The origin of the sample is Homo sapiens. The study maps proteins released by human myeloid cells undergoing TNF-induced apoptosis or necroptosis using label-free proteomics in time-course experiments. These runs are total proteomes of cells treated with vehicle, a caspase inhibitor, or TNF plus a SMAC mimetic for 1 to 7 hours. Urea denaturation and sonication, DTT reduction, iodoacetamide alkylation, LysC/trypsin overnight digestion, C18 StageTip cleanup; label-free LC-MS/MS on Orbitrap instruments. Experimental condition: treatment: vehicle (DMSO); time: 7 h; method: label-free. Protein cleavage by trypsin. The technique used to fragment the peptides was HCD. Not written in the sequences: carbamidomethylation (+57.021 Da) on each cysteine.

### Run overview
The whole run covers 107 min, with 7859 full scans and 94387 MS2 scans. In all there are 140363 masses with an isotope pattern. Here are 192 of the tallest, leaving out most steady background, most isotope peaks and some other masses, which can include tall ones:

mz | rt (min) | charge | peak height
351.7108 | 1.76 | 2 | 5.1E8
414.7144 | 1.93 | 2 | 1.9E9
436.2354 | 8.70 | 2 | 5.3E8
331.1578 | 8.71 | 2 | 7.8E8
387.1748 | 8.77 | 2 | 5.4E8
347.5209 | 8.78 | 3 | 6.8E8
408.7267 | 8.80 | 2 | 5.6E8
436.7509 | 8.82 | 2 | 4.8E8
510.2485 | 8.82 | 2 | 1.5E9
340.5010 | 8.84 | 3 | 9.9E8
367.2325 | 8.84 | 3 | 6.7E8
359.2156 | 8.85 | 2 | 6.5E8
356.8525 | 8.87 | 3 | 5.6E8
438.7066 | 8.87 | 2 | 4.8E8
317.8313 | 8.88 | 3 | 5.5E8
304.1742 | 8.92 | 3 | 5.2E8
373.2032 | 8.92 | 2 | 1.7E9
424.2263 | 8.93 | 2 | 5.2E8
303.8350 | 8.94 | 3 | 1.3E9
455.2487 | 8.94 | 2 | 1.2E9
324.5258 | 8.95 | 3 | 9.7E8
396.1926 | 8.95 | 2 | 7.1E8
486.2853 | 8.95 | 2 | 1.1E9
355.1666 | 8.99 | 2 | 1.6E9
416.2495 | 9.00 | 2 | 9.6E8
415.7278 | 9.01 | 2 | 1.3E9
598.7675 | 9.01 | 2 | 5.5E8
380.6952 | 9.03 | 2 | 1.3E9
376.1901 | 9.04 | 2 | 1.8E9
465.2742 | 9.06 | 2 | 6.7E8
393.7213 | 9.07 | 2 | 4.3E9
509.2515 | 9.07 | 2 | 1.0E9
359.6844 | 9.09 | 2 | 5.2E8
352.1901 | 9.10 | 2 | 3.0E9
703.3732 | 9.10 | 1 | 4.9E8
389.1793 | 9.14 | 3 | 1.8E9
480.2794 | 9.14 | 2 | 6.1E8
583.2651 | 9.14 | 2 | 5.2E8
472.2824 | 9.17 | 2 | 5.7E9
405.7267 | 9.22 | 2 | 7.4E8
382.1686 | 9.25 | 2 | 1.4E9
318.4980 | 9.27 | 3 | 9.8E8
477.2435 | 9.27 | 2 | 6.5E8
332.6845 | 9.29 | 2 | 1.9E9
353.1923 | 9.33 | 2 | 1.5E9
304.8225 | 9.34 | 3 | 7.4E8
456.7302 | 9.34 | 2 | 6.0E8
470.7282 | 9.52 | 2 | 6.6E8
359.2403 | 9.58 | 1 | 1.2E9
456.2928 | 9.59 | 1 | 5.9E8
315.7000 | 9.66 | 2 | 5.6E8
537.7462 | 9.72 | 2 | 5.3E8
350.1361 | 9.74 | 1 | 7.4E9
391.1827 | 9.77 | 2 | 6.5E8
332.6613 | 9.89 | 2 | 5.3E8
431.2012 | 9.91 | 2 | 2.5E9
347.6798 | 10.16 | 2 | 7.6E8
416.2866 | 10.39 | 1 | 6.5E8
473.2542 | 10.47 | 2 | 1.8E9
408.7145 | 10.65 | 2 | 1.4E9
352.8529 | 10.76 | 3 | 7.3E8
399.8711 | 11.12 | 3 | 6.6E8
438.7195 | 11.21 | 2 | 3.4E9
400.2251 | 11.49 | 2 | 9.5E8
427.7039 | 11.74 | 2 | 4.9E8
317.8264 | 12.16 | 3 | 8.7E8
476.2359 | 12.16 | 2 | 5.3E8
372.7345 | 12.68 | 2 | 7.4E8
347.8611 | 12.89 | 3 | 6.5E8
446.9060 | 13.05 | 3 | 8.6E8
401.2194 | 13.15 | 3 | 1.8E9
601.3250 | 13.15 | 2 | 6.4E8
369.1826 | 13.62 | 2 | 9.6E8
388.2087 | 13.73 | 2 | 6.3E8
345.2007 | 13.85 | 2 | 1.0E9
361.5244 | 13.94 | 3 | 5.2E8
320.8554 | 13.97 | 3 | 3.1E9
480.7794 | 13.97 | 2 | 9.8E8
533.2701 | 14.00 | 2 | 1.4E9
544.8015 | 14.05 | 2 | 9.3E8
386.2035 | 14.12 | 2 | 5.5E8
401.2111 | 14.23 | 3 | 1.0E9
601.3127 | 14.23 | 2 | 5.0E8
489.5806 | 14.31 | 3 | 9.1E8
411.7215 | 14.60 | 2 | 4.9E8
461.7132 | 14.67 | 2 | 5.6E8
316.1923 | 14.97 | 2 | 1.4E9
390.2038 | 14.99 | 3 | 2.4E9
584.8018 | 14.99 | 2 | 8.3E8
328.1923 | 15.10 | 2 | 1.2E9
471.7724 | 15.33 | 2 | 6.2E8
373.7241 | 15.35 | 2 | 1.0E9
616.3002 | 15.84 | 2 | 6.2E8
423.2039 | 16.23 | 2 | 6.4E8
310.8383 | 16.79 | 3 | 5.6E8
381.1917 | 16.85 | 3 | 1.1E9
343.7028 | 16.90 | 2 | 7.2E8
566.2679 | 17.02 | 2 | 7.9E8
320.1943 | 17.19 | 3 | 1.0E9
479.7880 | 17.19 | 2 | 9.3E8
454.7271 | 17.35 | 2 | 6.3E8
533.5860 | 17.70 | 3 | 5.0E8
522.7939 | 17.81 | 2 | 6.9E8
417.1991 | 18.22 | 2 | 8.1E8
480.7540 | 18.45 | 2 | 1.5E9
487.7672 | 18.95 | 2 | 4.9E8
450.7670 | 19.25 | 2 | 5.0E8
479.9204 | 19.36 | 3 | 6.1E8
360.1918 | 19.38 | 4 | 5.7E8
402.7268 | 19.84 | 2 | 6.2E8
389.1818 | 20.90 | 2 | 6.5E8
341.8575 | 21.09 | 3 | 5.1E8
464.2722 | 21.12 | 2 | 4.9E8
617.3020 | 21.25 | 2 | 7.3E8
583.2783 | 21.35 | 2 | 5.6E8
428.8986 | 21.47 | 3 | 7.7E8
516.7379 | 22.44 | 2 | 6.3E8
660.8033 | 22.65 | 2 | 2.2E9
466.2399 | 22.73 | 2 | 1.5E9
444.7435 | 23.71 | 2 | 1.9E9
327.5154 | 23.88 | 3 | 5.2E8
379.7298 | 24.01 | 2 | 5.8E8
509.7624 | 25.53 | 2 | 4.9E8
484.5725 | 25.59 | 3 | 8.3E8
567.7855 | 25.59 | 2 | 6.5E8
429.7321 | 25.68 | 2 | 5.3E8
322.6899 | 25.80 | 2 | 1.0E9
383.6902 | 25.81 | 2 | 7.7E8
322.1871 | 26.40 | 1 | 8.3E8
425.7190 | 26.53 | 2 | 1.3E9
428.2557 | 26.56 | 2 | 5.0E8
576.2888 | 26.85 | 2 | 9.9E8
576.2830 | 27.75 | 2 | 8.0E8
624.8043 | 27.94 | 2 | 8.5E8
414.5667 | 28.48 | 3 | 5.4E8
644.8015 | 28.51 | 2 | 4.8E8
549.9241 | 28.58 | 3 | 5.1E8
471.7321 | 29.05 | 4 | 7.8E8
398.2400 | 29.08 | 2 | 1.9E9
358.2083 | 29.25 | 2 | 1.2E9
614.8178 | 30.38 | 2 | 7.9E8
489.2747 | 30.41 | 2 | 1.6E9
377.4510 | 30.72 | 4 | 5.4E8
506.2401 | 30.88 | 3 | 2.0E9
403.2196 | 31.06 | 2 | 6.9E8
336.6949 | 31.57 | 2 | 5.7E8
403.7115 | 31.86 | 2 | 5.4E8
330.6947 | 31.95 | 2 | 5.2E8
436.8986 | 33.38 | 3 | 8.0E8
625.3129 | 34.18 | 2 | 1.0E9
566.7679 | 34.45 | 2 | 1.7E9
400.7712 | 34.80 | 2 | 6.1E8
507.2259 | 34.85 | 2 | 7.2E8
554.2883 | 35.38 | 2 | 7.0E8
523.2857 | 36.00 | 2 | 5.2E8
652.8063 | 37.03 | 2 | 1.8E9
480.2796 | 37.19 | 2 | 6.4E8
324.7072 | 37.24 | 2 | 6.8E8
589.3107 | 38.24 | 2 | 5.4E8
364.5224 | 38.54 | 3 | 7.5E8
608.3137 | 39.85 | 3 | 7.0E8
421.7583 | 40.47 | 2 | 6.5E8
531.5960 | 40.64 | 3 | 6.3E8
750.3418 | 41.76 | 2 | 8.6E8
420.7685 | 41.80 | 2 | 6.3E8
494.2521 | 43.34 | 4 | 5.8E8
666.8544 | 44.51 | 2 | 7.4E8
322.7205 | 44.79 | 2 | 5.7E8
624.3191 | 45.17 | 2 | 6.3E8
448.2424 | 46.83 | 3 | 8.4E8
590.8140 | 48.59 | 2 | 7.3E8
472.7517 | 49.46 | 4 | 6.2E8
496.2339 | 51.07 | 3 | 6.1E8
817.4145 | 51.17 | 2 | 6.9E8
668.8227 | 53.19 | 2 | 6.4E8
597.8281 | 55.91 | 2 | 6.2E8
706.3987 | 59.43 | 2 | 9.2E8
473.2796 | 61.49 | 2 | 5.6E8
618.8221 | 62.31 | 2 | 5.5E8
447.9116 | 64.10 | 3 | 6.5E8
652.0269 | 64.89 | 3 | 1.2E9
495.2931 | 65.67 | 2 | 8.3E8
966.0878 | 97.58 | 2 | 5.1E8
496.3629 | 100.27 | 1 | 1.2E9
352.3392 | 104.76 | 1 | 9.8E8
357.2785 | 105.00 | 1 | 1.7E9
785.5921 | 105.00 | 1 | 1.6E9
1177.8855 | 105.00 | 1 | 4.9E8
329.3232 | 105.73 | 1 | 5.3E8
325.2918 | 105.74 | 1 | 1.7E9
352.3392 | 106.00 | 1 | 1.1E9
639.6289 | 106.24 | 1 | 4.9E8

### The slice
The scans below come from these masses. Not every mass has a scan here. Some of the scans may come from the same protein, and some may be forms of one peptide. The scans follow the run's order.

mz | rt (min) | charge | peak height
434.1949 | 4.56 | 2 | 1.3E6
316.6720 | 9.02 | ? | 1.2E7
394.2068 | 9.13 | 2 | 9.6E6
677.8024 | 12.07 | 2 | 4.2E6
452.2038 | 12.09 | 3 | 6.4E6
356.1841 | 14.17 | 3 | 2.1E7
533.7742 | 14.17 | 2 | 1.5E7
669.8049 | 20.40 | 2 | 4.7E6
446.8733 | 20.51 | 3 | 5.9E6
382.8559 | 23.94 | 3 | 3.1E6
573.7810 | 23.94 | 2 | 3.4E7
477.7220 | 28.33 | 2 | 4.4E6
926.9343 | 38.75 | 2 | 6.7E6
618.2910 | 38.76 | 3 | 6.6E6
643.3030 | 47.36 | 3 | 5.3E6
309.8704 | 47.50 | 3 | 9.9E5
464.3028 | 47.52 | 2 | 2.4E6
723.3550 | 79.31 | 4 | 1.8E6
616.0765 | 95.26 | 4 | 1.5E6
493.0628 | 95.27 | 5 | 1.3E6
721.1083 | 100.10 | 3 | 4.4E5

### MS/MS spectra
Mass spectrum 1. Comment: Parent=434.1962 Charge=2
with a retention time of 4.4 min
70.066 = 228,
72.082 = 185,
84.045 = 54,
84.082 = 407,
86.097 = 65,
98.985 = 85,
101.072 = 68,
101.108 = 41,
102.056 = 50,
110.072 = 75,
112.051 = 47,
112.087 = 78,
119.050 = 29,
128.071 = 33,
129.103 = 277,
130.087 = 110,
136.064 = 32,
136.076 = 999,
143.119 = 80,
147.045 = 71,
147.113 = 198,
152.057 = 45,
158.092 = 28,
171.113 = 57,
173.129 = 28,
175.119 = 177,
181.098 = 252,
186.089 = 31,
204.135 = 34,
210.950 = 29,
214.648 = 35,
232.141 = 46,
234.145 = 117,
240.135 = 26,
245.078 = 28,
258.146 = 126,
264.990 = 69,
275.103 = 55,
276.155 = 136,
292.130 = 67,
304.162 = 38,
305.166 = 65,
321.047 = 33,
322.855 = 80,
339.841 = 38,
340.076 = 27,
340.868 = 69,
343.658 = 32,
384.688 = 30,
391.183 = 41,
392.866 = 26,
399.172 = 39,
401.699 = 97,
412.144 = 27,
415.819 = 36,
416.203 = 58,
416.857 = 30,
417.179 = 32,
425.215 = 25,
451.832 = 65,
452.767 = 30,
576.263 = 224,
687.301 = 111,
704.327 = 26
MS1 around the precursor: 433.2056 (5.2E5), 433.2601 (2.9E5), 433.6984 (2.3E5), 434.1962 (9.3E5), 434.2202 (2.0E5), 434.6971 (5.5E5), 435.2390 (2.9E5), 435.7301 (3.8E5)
Leading candidate: YQGQDEK
Chance of being right: 99%
From: Torsin-1A-interacting protein 1 (TOR1AIP1, Q5JTV8)
Assignments:
- 84.045: Imm-E-H2O
- 84.082: Imm-K-NH3
- 101.072: Imm-Q
- 101.108: Imm-K
- 102.056: Imm-E
- 129.103: y1-H2O
- 130.087: y1-NH3
- 136.076: Imm-Y
- 147.113: y1
- 258.146: y2-H2O
- 275.103: b2-NH3
- 276.155: y2
- 292.130: b2
- 343.658: y6-H2O++
- 391.183: y3
- 576.263: y5
- 687.301: y6-NH3
- 704.327: y6

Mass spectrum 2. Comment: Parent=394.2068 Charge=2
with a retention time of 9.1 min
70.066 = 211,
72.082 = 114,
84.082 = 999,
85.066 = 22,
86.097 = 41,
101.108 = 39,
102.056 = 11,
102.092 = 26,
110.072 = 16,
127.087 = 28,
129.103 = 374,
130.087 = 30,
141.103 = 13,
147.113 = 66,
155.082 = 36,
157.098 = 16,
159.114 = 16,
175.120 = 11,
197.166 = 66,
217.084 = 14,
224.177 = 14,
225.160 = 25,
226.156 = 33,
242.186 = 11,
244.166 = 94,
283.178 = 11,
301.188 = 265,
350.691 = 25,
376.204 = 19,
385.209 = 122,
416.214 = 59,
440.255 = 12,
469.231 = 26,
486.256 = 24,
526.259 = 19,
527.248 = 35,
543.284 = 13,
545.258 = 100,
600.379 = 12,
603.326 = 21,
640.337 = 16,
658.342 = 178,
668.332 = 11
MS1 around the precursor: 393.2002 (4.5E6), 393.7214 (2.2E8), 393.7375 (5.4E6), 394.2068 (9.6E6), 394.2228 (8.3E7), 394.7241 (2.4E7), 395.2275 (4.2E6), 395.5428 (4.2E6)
Leading candidate: KPENGSR
Chance of being right: 70%
Alternatives: FLDAGHK 5%
From: Nuclear receptor coactivator 4 (NCOA4, Q13772), if the peptide is right
Assignments for the leading candidate:
- 70.066: Imm-P
- 84.082: Imm-K-NH3
- 101.108: a1
- 102.056: Imm-E
- 175.120: y1
- 226.156: b2
- 469.231: b4
- 526.259: b5
Probable co-eluting peptide: KLEDGPK, 2+, precursor 393.72. Ions: y1 147.113, b2 242.186, y2 244.166, y3 301.188, y4 416.214, b4 486.256, y5 545.258, y6 658.342

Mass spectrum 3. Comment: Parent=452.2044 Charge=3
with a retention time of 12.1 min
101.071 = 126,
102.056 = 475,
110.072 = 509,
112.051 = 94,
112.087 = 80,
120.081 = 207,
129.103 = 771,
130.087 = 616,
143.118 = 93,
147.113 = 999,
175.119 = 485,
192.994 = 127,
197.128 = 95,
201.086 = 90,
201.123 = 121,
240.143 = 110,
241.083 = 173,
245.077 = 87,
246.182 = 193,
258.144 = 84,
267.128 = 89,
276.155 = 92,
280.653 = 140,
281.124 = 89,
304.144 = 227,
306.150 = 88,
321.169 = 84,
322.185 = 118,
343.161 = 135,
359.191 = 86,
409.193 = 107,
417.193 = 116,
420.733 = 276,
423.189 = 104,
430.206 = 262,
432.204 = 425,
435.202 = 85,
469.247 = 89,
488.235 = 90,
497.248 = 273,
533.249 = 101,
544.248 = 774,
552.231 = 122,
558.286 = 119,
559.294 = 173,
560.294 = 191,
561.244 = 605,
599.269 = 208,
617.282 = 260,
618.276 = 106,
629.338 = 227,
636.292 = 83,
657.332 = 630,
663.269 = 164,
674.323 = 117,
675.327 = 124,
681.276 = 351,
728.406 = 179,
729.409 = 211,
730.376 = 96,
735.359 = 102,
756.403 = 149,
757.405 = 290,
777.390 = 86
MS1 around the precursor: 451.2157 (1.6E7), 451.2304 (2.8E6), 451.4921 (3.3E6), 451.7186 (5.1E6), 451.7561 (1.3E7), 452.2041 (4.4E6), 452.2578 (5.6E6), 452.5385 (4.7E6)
Leading candidate: RM[+15.9949]QEIEEM[+15.9949]EK
Chance of being right: 99%
From: SRSF protein kinase 1 (SRPK1, Q96SB4)
Assignments:
- 101.071: Imm-Q
- 102.056: Imm-E
- 112.087: Imm-R-NH3
- 129.103: y1-H2O
- 130.087: y1-NH3
- 147.113: y1
- 240.143: b2-CH4SO
- 258.144: y2-H2O
- 276.155: y2
- 281.124: b4++
- 304.144: b2
- 359.191: y3-CH4SO
- 423.189: y3
- 432.204: b3
- 488.235: y4-CH4SO
- 497.248: b4-CH4SO
- 533.249: a4
- 552.231: y4
- 561.244: b4
- 617.282: y5-CH4SO
- 663.269: y5-H2O
- 674.323: b5
- 681.276: y5

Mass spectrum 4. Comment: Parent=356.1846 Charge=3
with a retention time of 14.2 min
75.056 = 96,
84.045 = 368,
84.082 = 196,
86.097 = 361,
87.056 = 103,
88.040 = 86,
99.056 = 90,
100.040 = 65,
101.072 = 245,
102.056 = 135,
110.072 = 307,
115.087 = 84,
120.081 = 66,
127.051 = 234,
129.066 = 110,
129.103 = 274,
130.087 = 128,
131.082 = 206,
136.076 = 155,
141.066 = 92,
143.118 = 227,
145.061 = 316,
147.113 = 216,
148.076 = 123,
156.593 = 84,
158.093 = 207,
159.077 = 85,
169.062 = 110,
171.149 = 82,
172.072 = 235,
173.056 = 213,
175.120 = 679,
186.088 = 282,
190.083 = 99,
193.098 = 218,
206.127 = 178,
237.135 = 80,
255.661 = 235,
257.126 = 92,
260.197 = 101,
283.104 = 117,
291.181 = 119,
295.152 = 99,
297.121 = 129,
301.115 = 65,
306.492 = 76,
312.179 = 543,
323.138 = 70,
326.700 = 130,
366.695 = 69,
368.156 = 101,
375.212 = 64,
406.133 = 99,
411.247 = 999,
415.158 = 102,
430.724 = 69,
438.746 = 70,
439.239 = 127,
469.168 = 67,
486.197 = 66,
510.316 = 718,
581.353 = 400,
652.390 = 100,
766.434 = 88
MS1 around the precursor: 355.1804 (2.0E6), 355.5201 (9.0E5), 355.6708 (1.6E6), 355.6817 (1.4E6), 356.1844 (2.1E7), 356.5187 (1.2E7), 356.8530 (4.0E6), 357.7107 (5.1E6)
Leading candidate: N[+0.9840]GQNAAVVHR
Chance of being right: 95%
From: Torsin-1A-interacting protein 1 (TOR1AIP1, Q5JTV8)
Assignments:
- 84.045: Imm-Q-NH3
- 87.056: Imm-N
- 88.040: a1
- 101.072: Imm-Q
- 110.072: Imm-H
- 145.061: a2
- 156.593: y2++
- 158.093: y1-NH3
- 173.056: b2
- 175.120: y1
- 186.088: internal GQ
- 206.127: y3++
- 237.135: internal VH
- 255.661: y4++
- 257.126: internal NAA
- 283.104: b3-H2O
- 291.181: y5++
- 295.152: y2-NH3
- 301.115: b3
- 312.179: y2
- 326.700: y6++
- 375.212: y7-NH3++
- 411.247: y3
- 415.158: b4
- 439.239: y8-NH3++
- 469.168: b5-NH3
- 486.197: b5
- 510.316: y4
- 581.353: y5
- 652.390: y6
- 766.434: y7

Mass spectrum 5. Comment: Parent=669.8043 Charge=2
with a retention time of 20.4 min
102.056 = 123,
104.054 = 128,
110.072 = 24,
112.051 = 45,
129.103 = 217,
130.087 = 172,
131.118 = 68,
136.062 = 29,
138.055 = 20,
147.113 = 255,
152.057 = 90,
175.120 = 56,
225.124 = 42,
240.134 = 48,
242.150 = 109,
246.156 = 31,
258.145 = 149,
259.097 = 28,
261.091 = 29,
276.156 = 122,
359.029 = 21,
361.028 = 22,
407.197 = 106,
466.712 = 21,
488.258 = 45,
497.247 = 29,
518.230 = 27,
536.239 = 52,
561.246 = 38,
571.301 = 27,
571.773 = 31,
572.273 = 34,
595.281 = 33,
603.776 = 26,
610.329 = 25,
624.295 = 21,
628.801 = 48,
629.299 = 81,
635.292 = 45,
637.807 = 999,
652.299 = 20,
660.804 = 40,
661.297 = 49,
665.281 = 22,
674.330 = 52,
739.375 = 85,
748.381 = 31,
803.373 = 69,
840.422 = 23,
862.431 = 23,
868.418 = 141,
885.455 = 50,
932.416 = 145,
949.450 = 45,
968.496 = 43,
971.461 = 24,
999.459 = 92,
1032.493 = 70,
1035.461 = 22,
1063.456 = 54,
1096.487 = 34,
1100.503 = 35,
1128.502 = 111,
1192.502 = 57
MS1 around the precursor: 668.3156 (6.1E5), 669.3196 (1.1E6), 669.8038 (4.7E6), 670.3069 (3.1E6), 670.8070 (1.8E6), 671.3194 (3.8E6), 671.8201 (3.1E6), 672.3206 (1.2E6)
Relative to scan 3, this peptide measures about 16.00 Da lighter. Shared peaks include scan 3's b4, b5, y1 and y2. Moved by the same mass: that scan's y3 to 407.197, y4 to 536.239, y5 to 665.281.
Leading candidate: RM[+15.9949]QEIEEMEK
Chance of being right: 99%
From: SRSF protein kinase 1 (SRPK1, Q96SB4)
Assignments:
- 102.056: Imm-E
- 104.054: Imm-M
- 129.103: y1-H2O
- 130.087: y1-NH3
- 147.113: y1
- 258.145: y2-H2O
- 276.156: y2
- 407.197: y3
- 466.712: b7++
- 497.247: b4-CH4SO
- 518.230: y4-H2O
- 536.239: y4
- 561.246: b4
- 610.329: b5-CH4SO
- 637.807: precursor-CH4SO++
- 660.804: precursor-H2O++
- 661.297: precursor-NH3++
- 665.281: y5
- 674.330: b5
- 739.375: b6-CH4SO
- 803.373: b6
- 868.418: b7-CH4SO
- 932.416: b7
- 999.459: b8-CH4SO
- 1035.461: y8
- 1063.456: b8
- 1128.502: b9-CH4SO
- 1192.502: b9

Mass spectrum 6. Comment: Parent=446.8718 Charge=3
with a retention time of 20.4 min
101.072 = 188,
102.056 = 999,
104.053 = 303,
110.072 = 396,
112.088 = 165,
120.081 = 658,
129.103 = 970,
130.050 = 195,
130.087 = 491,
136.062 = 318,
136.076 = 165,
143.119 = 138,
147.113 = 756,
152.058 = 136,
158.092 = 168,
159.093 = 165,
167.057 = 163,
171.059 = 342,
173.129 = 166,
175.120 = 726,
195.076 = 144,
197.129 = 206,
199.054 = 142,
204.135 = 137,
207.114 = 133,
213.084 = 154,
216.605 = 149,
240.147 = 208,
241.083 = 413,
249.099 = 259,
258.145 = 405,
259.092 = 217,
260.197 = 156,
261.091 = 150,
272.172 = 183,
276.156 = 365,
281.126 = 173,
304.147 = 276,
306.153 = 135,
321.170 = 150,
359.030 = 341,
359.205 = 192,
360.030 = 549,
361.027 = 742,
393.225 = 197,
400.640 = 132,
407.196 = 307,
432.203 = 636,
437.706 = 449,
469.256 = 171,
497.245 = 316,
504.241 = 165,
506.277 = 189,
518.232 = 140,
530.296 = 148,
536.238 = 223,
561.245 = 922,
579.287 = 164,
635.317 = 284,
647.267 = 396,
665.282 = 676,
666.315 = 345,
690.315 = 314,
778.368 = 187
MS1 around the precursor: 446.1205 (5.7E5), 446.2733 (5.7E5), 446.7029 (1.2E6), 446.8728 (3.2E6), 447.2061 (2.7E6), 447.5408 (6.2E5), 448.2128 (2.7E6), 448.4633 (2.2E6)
Same neutral mass as scan 5, in a different charge state and at about the same time. The peaks in common include scan 5's b4, y1, y2, y3, y4 and y5.
Leading candidate: RM[+15.9949]QEIEEMEK
Chance of being right: 99%
From: SRSF protein kinase 1 (SRPK1, Q96SB4)
Assignments:
- 101.072: Imm-Q
- 102.056: Imm-E
- 104.053: Imm-M
- 112.088: Imm-R-NH3
- 129.103: y1-H2O
- 130.087: y1-NH3
- 147.113: y1
- 216.605: b3++
- 240.147: b2-CH4SO
- 258.145: y2-H2O
- 276.156: y2
- 281.126: b4++
- 304.147: b2
- 407.196: y3
- 432.203: b3
- 497.245: b4-CH4SO
- 518.232: y4-H2O
- 536.238: y4
- 561.245: b4
- 647.267: y5-H2O
- 665.282: y5
- 778.368: y6

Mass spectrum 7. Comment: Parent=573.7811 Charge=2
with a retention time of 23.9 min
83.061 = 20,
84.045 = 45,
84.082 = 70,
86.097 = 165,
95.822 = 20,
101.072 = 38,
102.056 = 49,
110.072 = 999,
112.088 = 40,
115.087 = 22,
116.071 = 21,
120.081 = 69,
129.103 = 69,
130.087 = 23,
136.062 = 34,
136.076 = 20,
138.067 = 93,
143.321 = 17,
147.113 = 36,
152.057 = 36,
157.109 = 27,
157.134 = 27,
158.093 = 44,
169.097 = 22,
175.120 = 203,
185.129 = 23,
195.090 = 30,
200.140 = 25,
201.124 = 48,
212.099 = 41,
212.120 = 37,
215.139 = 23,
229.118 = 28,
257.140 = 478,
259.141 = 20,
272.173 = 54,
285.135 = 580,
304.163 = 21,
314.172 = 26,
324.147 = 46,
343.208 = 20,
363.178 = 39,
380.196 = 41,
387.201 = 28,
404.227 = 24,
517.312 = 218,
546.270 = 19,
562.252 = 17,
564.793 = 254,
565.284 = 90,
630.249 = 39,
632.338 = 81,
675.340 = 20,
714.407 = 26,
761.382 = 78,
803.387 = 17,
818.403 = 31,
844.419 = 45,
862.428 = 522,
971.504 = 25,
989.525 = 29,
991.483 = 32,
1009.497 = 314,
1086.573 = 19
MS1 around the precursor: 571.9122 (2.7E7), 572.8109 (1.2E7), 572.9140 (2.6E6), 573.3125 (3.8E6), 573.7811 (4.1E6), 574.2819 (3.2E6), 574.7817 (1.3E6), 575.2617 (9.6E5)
Leading candidate: HFTEDIQTR
Chance of being right: 99%
From: SRSF protein kinase 1 (SRPK1, Q96SB4) (or a close relative)
Assignments:
- 84.045: Imm-E-H2O
- 86.097: Imm-L/I
- 101.072: Imm-Q
- 102.056: Imm-E
- 110.072: Imm-H
- 112.088: Imm-R-NH3
- 120.081: Imm-F
- 157.109: y1-H2O
- 158.093: y1-NH3
- 175.120: y1
- 201.124: internal DI-CO
- 229.118: internal DI
- 257.140: a2
- 259.141: y2-NH3
- 285.135: b2
- 387.201: y3-NH3
- 404.227: y3
- 517.312: y4
- 630.249: b5
- 632.338: y5
- 761.382: y6
- 844.419: y7-H2O
- 862.428: y7
- 991.483: y8-H2O
- 1009.497: y8

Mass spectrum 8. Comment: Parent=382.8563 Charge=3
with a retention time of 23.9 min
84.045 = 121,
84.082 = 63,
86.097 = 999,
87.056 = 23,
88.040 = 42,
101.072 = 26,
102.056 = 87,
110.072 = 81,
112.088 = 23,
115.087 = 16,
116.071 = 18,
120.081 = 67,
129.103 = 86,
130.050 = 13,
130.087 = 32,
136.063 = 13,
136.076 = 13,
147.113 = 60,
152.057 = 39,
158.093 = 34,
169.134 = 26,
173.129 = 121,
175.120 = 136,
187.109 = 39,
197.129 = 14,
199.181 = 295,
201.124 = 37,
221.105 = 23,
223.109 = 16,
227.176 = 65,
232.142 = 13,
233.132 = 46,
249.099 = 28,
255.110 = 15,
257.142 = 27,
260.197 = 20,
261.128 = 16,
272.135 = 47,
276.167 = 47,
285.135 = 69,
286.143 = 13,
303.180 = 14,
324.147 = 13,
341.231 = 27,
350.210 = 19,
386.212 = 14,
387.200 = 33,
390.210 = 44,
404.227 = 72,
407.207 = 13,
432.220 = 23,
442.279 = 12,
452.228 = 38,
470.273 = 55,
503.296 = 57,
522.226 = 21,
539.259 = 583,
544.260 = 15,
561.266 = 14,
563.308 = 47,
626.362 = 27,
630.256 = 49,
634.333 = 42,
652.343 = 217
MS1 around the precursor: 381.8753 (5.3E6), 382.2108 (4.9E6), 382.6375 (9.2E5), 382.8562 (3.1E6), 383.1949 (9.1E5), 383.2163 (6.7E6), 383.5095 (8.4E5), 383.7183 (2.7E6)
Same neutral mass as scan 7, in a different charge state and at about the same time. Recurring here: scan 7's b2, b5, y1 and y3.
Leading candidate: HFTEDIQTR
Chance of being right: 95%
From: SRSF protein kinase 1 (SRPK1, Q96SB4) (or a close relative)
Assignments:
- 84.045: Imm-E-H2O
- 86.097: Imm-L/I
- 88.040: Imm-D
- 101.072: Imm-Q
- 102.056: Imm-E
- 110.072: Imm-H
- 112.088: Imm-R-NH3
- 120.081: Imm-F
- 158.093: y1-NH3
- 175.120: y1
- 257.142: a2
- 276.167: y2
- 285.135: b2
- 386.212: y3-H2O
- 387.200: y3-NH3
- 404.227: y3
- 630.256: b5
Probable co-eluting peptide: RALELEQER, 3+, precursor 381.88. Ions: b3 341.231, y3 432.220, b4 470.273, y4 561.266

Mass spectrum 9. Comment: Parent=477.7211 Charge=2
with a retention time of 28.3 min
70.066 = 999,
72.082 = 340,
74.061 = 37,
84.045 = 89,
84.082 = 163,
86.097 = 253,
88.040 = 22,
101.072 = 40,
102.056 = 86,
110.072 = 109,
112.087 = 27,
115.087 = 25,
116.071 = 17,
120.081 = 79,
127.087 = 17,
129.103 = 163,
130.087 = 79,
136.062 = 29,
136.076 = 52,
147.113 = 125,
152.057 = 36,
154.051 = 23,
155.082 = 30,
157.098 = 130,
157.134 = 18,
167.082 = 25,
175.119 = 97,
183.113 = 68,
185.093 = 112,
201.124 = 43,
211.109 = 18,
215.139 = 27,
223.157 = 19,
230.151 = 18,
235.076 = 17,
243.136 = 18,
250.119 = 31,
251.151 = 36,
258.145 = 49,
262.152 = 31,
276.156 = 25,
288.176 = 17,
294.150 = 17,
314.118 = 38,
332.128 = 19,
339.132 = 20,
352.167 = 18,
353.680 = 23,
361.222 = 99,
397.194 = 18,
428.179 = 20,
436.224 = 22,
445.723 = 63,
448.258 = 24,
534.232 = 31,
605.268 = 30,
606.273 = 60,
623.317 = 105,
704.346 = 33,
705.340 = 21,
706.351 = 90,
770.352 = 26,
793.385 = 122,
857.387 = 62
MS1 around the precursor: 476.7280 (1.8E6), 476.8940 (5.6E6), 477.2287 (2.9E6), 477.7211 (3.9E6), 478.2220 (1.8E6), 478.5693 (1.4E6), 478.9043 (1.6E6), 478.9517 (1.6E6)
Leading candidate: PSM[+15.9949]FDVSR
Chance of being right: 99%
From: Heat shock protein 75 kDa, mitochondrial (TRAP1, Q12931)
Assignments:
- 70.066: Imm-P
- 72.082: Imm-V
- 88.040: Imm-D
- 112.087: Imm-R-NH3
- 120.081: Imm-F
- 157.098: a2
- 167.082: b2-H2O
- 175.119: y1
- 185.093: b2
- 235.076: internal SM[+15.9949]
- 262.152: y2
- 314.118: b3-H2O
- 332.128: b3
- 361.222: y3
- 445.723: precursor-CH4SO++
- 623.317: y5
- 706.351: y6-CH4SO
- 770.352: y6
- 793.385: y7-CH4SO
- 857.387: y7

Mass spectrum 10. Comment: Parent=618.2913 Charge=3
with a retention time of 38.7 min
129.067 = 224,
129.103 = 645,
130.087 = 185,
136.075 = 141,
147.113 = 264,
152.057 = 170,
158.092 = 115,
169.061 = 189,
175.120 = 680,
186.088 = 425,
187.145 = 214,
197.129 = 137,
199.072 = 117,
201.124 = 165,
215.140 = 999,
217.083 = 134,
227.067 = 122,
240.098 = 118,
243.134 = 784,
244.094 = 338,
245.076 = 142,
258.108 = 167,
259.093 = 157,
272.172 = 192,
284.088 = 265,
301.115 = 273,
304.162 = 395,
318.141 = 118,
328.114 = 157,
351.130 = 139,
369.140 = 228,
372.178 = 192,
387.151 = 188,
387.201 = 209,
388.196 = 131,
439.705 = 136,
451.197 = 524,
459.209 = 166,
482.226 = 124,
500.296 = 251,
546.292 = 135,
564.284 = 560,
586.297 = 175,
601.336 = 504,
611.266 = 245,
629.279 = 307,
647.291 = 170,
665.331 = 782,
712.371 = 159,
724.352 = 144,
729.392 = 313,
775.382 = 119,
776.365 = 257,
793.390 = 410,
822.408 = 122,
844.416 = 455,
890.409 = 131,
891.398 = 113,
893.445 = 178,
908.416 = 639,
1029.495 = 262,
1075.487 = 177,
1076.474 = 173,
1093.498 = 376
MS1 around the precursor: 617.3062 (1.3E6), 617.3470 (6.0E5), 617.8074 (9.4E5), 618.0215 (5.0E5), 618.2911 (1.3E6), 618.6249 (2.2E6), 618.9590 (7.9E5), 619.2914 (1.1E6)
Leading candidate: LEESSTIGQDQTLM[+15.9949]ER
Chance of being right: 99%
From: SRSF protein kinase 1 (SRPK1, Q96SB4)
Assignments:
- 158.092: y1-NH3
- 175.120: y1
- 186.088: internal GQ
- 199.072: internal ES-H2O
- 215.140: a2
- 217.083: internal ES
- 243.134: b2
- 244.094: internal QD
- 259.093: internal EE
- 301.115: internal GQD
- 304.162: y2
- 372.178: b3
- 387.201: y3-CH4SO
- 388.196: y6-H2O++
- 451.197: y3
- 459.209: b4
- 564.284: y4
- 601.336: y5-CH4SO
- 629.279: b6-H2O
- 647.291: b6
- 665.331: y5
- 729.392: y6-CH4SO
- 775.382: y6-H2O
- 776.365: y6-NH3
- 793.390: y6
- 844.416: y7-CH4SO
- 890.409: y7-H2O
- 891.398: y7-NH3
- 908.416: y7
- 1029.495: y9-CH4SO
- 1075.487: y9-H2O
- 1076.474: y9-NH3
- 1093.498: y9

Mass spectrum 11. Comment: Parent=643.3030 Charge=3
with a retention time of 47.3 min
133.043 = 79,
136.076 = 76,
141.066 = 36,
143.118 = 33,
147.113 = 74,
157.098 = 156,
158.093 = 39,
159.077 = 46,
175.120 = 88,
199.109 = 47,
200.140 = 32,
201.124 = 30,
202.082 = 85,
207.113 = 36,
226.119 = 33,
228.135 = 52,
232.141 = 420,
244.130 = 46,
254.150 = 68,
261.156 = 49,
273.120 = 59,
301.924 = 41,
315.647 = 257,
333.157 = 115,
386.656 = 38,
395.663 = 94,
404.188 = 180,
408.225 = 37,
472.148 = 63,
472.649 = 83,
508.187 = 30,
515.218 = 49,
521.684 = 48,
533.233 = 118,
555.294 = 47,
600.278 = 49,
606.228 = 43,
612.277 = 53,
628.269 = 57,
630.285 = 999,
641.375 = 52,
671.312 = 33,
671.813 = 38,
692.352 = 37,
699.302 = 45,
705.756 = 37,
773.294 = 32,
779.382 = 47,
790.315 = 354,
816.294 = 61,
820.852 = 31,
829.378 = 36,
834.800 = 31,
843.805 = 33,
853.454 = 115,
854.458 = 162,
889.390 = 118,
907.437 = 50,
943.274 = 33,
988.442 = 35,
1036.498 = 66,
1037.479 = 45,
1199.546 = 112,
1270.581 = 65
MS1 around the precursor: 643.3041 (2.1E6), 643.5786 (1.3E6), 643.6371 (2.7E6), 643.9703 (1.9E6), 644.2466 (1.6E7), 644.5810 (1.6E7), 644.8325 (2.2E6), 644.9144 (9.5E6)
Leading candidate: GTLNSNAAYEQSHFFNK
Chance of being right: 99%
From: Ligand-dependent nuclear receptor-interacting factor 1 (LRIF1, Q5T3J3)
Assignments:
- 136.076: Imm-Y
- 141.066: b2-H2O
- 147.113: y1
- 159.077: b2
- 244.130: y2-NH3
- 254.150: b3-H2O
- 261.156: y2
- 408.225: y3
- 555.294: y4
- 600.278: y9++
- 671.312: y11++
- 671.813: y11++ 13C
- 692.352: y5
- 779.382: y6
- 907.437: y7
- 1036.498: y8
- 1199.546: y9
- 1270.581: y10

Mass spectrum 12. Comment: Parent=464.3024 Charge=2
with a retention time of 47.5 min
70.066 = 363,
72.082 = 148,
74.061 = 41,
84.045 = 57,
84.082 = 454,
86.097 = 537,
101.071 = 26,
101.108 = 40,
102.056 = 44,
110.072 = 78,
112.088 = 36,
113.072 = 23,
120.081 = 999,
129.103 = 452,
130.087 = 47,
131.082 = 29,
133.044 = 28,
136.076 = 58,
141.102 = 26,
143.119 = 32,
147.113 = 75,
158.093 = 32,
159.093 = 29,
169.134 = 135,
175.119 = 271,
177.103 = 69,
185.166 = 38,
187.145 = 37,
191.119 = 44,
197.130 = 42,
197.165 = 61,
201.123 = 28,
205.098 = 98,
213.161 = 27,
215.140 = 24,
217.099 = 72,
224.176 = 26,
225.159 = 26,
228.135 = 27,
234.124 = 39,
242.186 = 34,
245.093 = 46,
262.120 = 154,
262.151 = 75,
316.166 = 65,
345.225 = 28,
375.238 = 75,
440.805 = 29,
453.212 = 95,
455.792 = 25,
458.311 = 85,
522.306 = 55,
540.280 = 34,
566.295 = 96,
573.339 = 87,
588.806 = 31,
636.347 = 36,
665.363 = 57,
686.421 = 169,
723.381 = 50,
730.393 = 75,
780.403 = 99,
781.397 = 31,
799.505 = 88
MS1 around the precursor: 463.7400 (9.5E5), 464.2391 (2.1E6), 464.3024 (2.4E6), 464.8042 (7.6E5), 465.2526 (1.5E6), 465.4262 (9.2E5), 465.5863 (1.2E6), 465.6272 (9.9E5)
Leading candidate: KLLDIVAR
Chance of being right: 95%
From: Heat shock protein 75 kDa, mitochondrial (TRAP1, Q12931)
Assignments:
- 72.082: Imm-V
- 84.082: Imm-K-NH3
- 86.097: Imm-L/I
- 101.108: a1
- 112.088: Imm-R-NH3
- 158.093: y1-NH3
- 175.119: y1
- 224.176: b2-H2O
- 225.159: b2-NH3
- 242.186: b2
- 345.225: y3
- 455.792: precursor-NH3++
- 458.311: y4
- 573.339: y5
- 686.421: y6
- 799.505: y7
Probable co-eluting peptide: FGSNFLSR, 2+, precursor 464.24. Ions: b2 205.098, y2 262.151, y3 375.238, y4 522.306, y5 636.347, y6 723.381, y7 780.403

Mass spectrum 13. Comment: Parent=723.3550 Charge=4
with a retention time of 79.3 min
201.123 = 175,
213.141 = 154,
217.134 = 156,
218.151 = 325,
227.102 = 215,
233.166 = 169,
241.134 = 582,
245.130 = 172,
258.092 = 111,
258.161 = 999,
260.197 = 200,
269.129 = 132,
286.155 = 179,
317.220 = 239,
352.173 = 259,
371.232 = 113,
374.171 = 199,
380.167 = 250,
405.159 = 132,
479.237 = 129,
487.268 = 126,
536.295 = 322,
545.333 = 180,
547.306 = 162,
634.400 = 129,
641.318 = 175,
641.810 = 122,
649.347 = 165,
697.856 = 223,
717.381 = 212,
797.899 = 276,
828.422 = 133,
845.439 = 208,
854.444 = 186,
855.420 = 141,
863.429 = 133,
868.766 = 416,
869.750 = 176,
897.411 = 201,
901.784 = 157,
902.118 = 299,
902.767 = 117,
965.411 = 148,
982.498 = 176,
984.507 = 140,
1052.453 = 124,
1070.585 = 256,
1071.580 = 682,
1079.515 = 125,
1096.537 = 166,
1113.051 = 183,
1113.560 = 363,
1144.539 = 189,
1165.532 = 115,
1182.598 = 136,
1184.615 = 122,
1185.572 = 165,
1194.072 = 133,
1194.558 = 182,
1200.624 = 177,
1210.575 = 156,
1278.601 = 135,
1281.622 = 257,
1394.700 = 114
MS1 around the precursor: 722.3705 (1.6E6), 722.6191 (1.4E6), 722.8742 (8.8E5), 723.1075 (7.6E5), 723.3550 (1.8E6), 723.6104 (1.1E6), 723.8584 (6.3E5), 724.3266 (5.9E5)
Leading candidate: WVGGQHPCFIIAEIGQNHQGDLDVAK at M+1
Chance of being right: 75%
Alternatives: WVGGQ[+0.9840]HPCFIIAEIGQNHQGDLDVAK 10%
From: N-acetylneuraminate-9-phosphate synthase (NANS, Q9NR45)
Assignments for the leading candidate:
- 201.123: y2-NH3
- 218.151: y2
- 258.092: internal PC
- 258.161: a2
- 286.155: b2
- 317.220: y3
- 380.167: internal QNH
- 405.159: internal PCF
- 545.333: y5
- 641.318: y12++
- 697.856: y13++
- 717.381: y7
- 797.899: y15++
- 828.422: y8-NH3
- 845.439: y8
- 854.444: y16++
- 868.766: y24+++
- 901.784: y25+++
- 902.118: y25+++ 13C
- 982.498: y9
- 984.507: y18++
- 1052.453: b9-NH3
- 1079.515: y10-NH3
- 1096.537: y10
- 1113.051: y20++
- 1113.560: y20++ 13C
- 1165.532: b10-NH3
- 1278.601: b11-NH3
- 1281.622: y12
- 1394.700: y13

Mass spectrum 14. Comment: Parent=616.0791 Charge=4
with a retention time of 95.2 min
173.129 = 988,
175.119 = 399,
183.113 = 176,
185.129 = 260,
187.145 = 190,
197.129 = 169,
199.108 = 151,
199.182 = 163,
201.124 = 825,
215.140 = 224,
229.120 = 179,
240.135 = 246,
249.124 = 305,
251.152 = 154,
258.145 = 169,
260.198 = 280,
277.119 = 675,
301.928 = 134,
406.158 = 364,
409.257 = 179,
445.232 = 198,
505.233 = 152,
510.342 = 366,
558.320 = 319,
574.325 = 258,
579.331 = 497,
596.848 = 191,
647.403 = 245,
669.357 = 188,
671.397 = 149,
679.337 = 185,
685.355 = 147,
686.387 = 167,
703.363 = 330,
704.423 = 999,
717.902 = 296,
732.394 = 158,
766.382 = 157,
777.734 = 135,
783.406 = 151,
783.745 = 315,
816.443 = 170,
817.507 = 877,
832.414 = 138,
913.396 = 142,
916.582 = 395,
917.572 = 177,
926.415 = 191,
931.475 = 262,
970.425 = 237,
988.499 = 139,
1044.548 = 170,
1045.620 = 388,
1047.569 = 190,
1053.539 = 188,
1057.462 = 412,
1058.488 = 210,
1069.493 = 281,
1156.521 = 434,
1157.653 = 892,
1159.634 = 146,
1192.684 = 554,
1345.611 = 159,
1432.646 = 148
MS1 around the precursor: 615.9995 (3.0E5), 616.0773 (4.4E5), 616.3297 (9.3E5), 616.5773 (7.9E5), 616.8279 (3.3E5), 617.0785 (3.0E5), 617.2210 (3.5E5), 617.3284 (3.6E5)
Leading candidate: ISGVNGTHICMVFEVLGHHLLK
Chance of being right: 99%
From: SRSF protein kinase 1 (SRPK1, Q96SB4)
Assignments:
- 173.129: a2
- 183.113: b2-H2O
- 187.145: y3++
- 201.124: b2
- 229.120: internal EV
- 240.135: b3-H2O
- 249.124: internal FE-CO
- 251.152: internal HI
- 258.145: b3
- 260.198: y2
- 277.119: internal FE
- 409.257: y7++
- 445.232: internal LGHH
- 510.342: y4
- 596.848: y10++
- 647.403: y5
- 704.423: y6
- 766.382: b8
- 783.406: y21+++
- 783.745: y21+++ 13C
- 817.507: y7
- 916.582: y8
- 1045.620: y9
- 1192.684: y10

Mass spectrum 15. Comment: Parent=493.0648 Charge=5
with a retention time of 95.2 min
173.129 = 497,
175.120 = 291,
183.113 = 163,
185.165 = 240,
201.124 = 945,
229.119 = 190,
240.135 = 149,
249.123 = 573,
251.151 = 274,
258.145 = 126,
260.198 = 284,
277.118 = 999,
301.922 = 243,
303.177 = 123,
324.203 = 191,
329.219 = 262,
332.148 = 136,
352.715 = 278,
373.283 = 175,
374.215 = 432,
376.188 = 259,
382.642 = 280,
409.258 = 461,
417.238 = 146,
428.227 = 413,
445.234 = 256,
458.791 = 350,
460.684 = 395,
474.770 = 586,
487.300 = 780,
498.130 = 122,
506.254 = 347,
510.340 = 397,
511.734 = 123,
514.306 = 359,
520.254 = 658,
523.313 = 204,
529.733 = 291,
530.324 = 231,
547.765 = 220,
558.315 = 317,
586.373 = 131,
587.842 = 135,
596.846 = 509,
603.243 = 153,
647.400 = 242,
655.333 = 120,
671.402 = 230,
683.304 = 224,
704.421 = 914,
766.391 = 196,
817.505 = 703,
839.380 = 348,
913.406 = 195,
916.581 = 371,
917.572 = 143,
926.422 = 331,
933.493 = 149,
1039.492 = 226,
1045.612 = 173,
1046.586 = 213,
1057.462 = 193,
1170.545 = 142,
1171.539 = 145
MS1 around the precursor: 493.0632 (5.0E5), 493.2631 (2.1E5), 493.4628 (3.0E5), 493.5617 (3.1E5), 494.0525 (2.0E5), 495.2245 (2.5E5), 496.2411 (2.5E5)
Same neutral mass as scan 14, at another charge and at about the same time. The peaks in common include that scan's y4, y5, y6, y7, y7++, y8, y9 and y10++.
Leading candidate: ISGVNGTHICMVFEVLGHHLLK
Chance of being right: 99%
From: SRSF protein kinase 1 (SRPK1, Q96SB4)
Assignments:
- 173.129: a2
- 183.113: b2-H2O
- 201.124: b2
- 229.119: internal EV
- 240.135: b3-H2O
- 249.123: internal FE-CO
- 251.151: internal HI
- 258.145: b3
- 260.198: y2
- 277.118: internal FE
- 324.203: y5++
- 332.148: internal GHH
- 352.715: y6++
- 373.283: y3
- 376.188: internal VFE
- 409.258: y7++
- 445.234: internal LGHH
- 458.791: y8++
- 510.340: y4
- 514.306: y9-H2O++
- 520.254: b10++
- 523.313: y9++
- 587.842: y10-H2O++
- 596.846: y10++
- 647.400: y5
- 704.421: y6
- 766.391: b8
- 817.505: y7
- 916.581: y8
- 1039.492: b10
- 1045.612: y9
- 1170.545: b11
- 1171.539: b11 13C

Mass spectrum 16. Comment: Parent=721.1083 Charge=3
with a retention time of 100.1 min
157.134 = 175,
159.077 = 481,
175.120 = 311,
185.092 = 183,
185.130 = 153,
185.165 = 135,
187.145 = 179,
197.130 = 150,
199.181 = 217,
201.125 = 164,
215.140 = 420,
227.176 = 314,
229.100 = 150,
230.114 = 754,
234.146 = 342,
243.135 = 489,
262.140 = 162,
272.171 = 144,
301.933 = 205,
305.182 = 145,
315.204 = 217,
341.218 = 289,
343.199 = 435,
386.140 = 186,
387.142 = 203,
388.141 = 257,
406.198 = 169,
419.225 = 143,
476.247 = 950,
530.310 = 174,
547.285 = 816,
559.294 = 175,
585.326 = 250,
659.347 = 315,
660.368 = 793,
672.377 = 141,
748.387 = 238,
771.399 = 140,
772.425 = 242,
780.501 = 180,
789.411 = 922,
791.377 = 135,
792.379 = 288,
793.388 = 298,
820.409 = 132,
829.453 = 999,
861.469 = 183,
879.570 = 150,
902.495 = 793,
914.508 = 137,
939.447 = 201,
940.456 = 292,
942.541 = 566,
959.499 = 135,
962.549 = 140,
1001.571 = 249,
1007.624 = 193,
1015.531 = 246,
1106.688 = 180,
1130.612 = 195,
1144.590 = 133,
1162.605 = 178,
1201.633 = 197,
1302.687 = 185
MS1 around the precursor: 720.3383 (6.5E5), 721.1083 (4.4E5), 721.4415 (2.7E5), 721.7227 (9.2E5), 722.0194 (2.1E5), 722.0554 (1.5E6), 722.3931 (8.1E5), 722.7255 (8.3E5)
Leading candidate: LLILQQAVQVILGLEQQVR
Chance of being right: 99%
From: Isoform E47 of Transcription factor E2-alpha (TCF3, P15923-2)
Assignments:
- 175.120: y1
- 199.181: a2
- 227.176: b2
- 341.218: internal QVI
- 530.310: y4
- 659.347: y5
- 772.425: y6
- 780.501: b7
- 829.453: y7
- 879.570: b8
- 942.541: y8
- 1007.624: b9
- 1106.688: b10

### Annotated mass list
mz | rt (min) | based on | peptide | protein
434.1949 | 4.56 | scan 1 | YQGQDEK | TOR1AIP1
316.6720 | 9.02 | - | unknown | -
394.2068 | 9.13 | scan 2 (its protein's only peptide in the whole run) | KPENGSR (uncertain) | NCOA4, if the peptide is right (rests on one peptide)
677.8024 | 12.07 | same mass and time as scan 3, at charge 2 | RM[+15.9949]QEIEEM[+15.9949]EK | SRPK1
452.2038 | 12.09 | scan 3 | RM[+15.9949]QEIEEM[+15.9949]EK | SRPK1
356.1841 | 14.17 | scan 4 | N[+0.9840]GQNAAVVHR | TOR1AIP1
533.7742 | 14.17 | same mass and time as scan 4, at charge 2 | N[+0.9840]GQNAAVVHR | TOR1AIP1
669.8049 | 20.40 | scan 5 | RM[+15.9949]QEIEEMEK | SRPK1
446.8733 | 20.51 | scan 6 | RM[+15.9949]QEIEEMEK | SRPK1
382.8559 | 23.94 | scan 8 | HFTEDIQTR | SRPK1 (or a close relative)
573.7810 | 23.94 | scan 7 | HFTEDIQTR | SRPK1 (or a close relative)
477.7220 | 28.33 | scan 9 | PSM[+15.9949]FDVSR | TRAP1
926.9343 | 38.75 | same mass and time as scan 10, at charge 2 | LEESSTIGQDQTLM[+15.9949]ER | SRPK1
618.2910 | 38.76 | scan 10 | LEESSTIGQDQTLM[+15.9949]ER | SRPK1
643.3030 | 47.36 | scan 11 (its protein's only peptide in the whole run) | GTLNSNAAYEQSHFFNK | LRIF1 (rests on one peptide)
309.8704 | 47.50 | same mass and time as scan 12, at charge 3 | KLLDIVAR | TRAP1
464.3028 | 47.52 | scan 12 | KLLDIVAR | TRAP1
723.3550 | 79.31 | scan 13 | WVGGQHPCFIIAEIGQNHQGDLDVAK at M+1 (uncertain) | NANS
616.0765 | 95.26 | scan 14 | ISGVNGTHICMVFEVLGHHLLK | SRPK1
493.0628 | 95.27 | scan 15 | ISGVNGTHICMVFEVLGHHLLK | SRPK1
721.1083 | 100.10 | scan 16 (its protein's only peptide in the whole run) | LLILQQAVQVILGLEQQVR | TCF3 (rests on one peptide)

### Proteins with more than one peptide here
- Scans 1 and 4: 2 peptides of Torsin-1A-interacting protein 1 (TOR1AIP1, Q5JTV8). These scans cover residues 379-385 and 471-480 of its 583 residues.
- Scans 3, 5, 6, 7, 8, 10, 14 and 15: 4 peptides of SRSF protein kinase 1 (SRPK1, Q96SB4). These scans cover residues 153-174, 285-294, 330-345 and 507-515 of its 655 residues. 1 of the peptides could also come from a close relative.
- Scans 9 and 12: 2 peptides of Heat shock protein 75 kDa, mitochondrial (TRAP1, Q12931). These scans cover residues 96-103 and 350-357 of its 704 residues.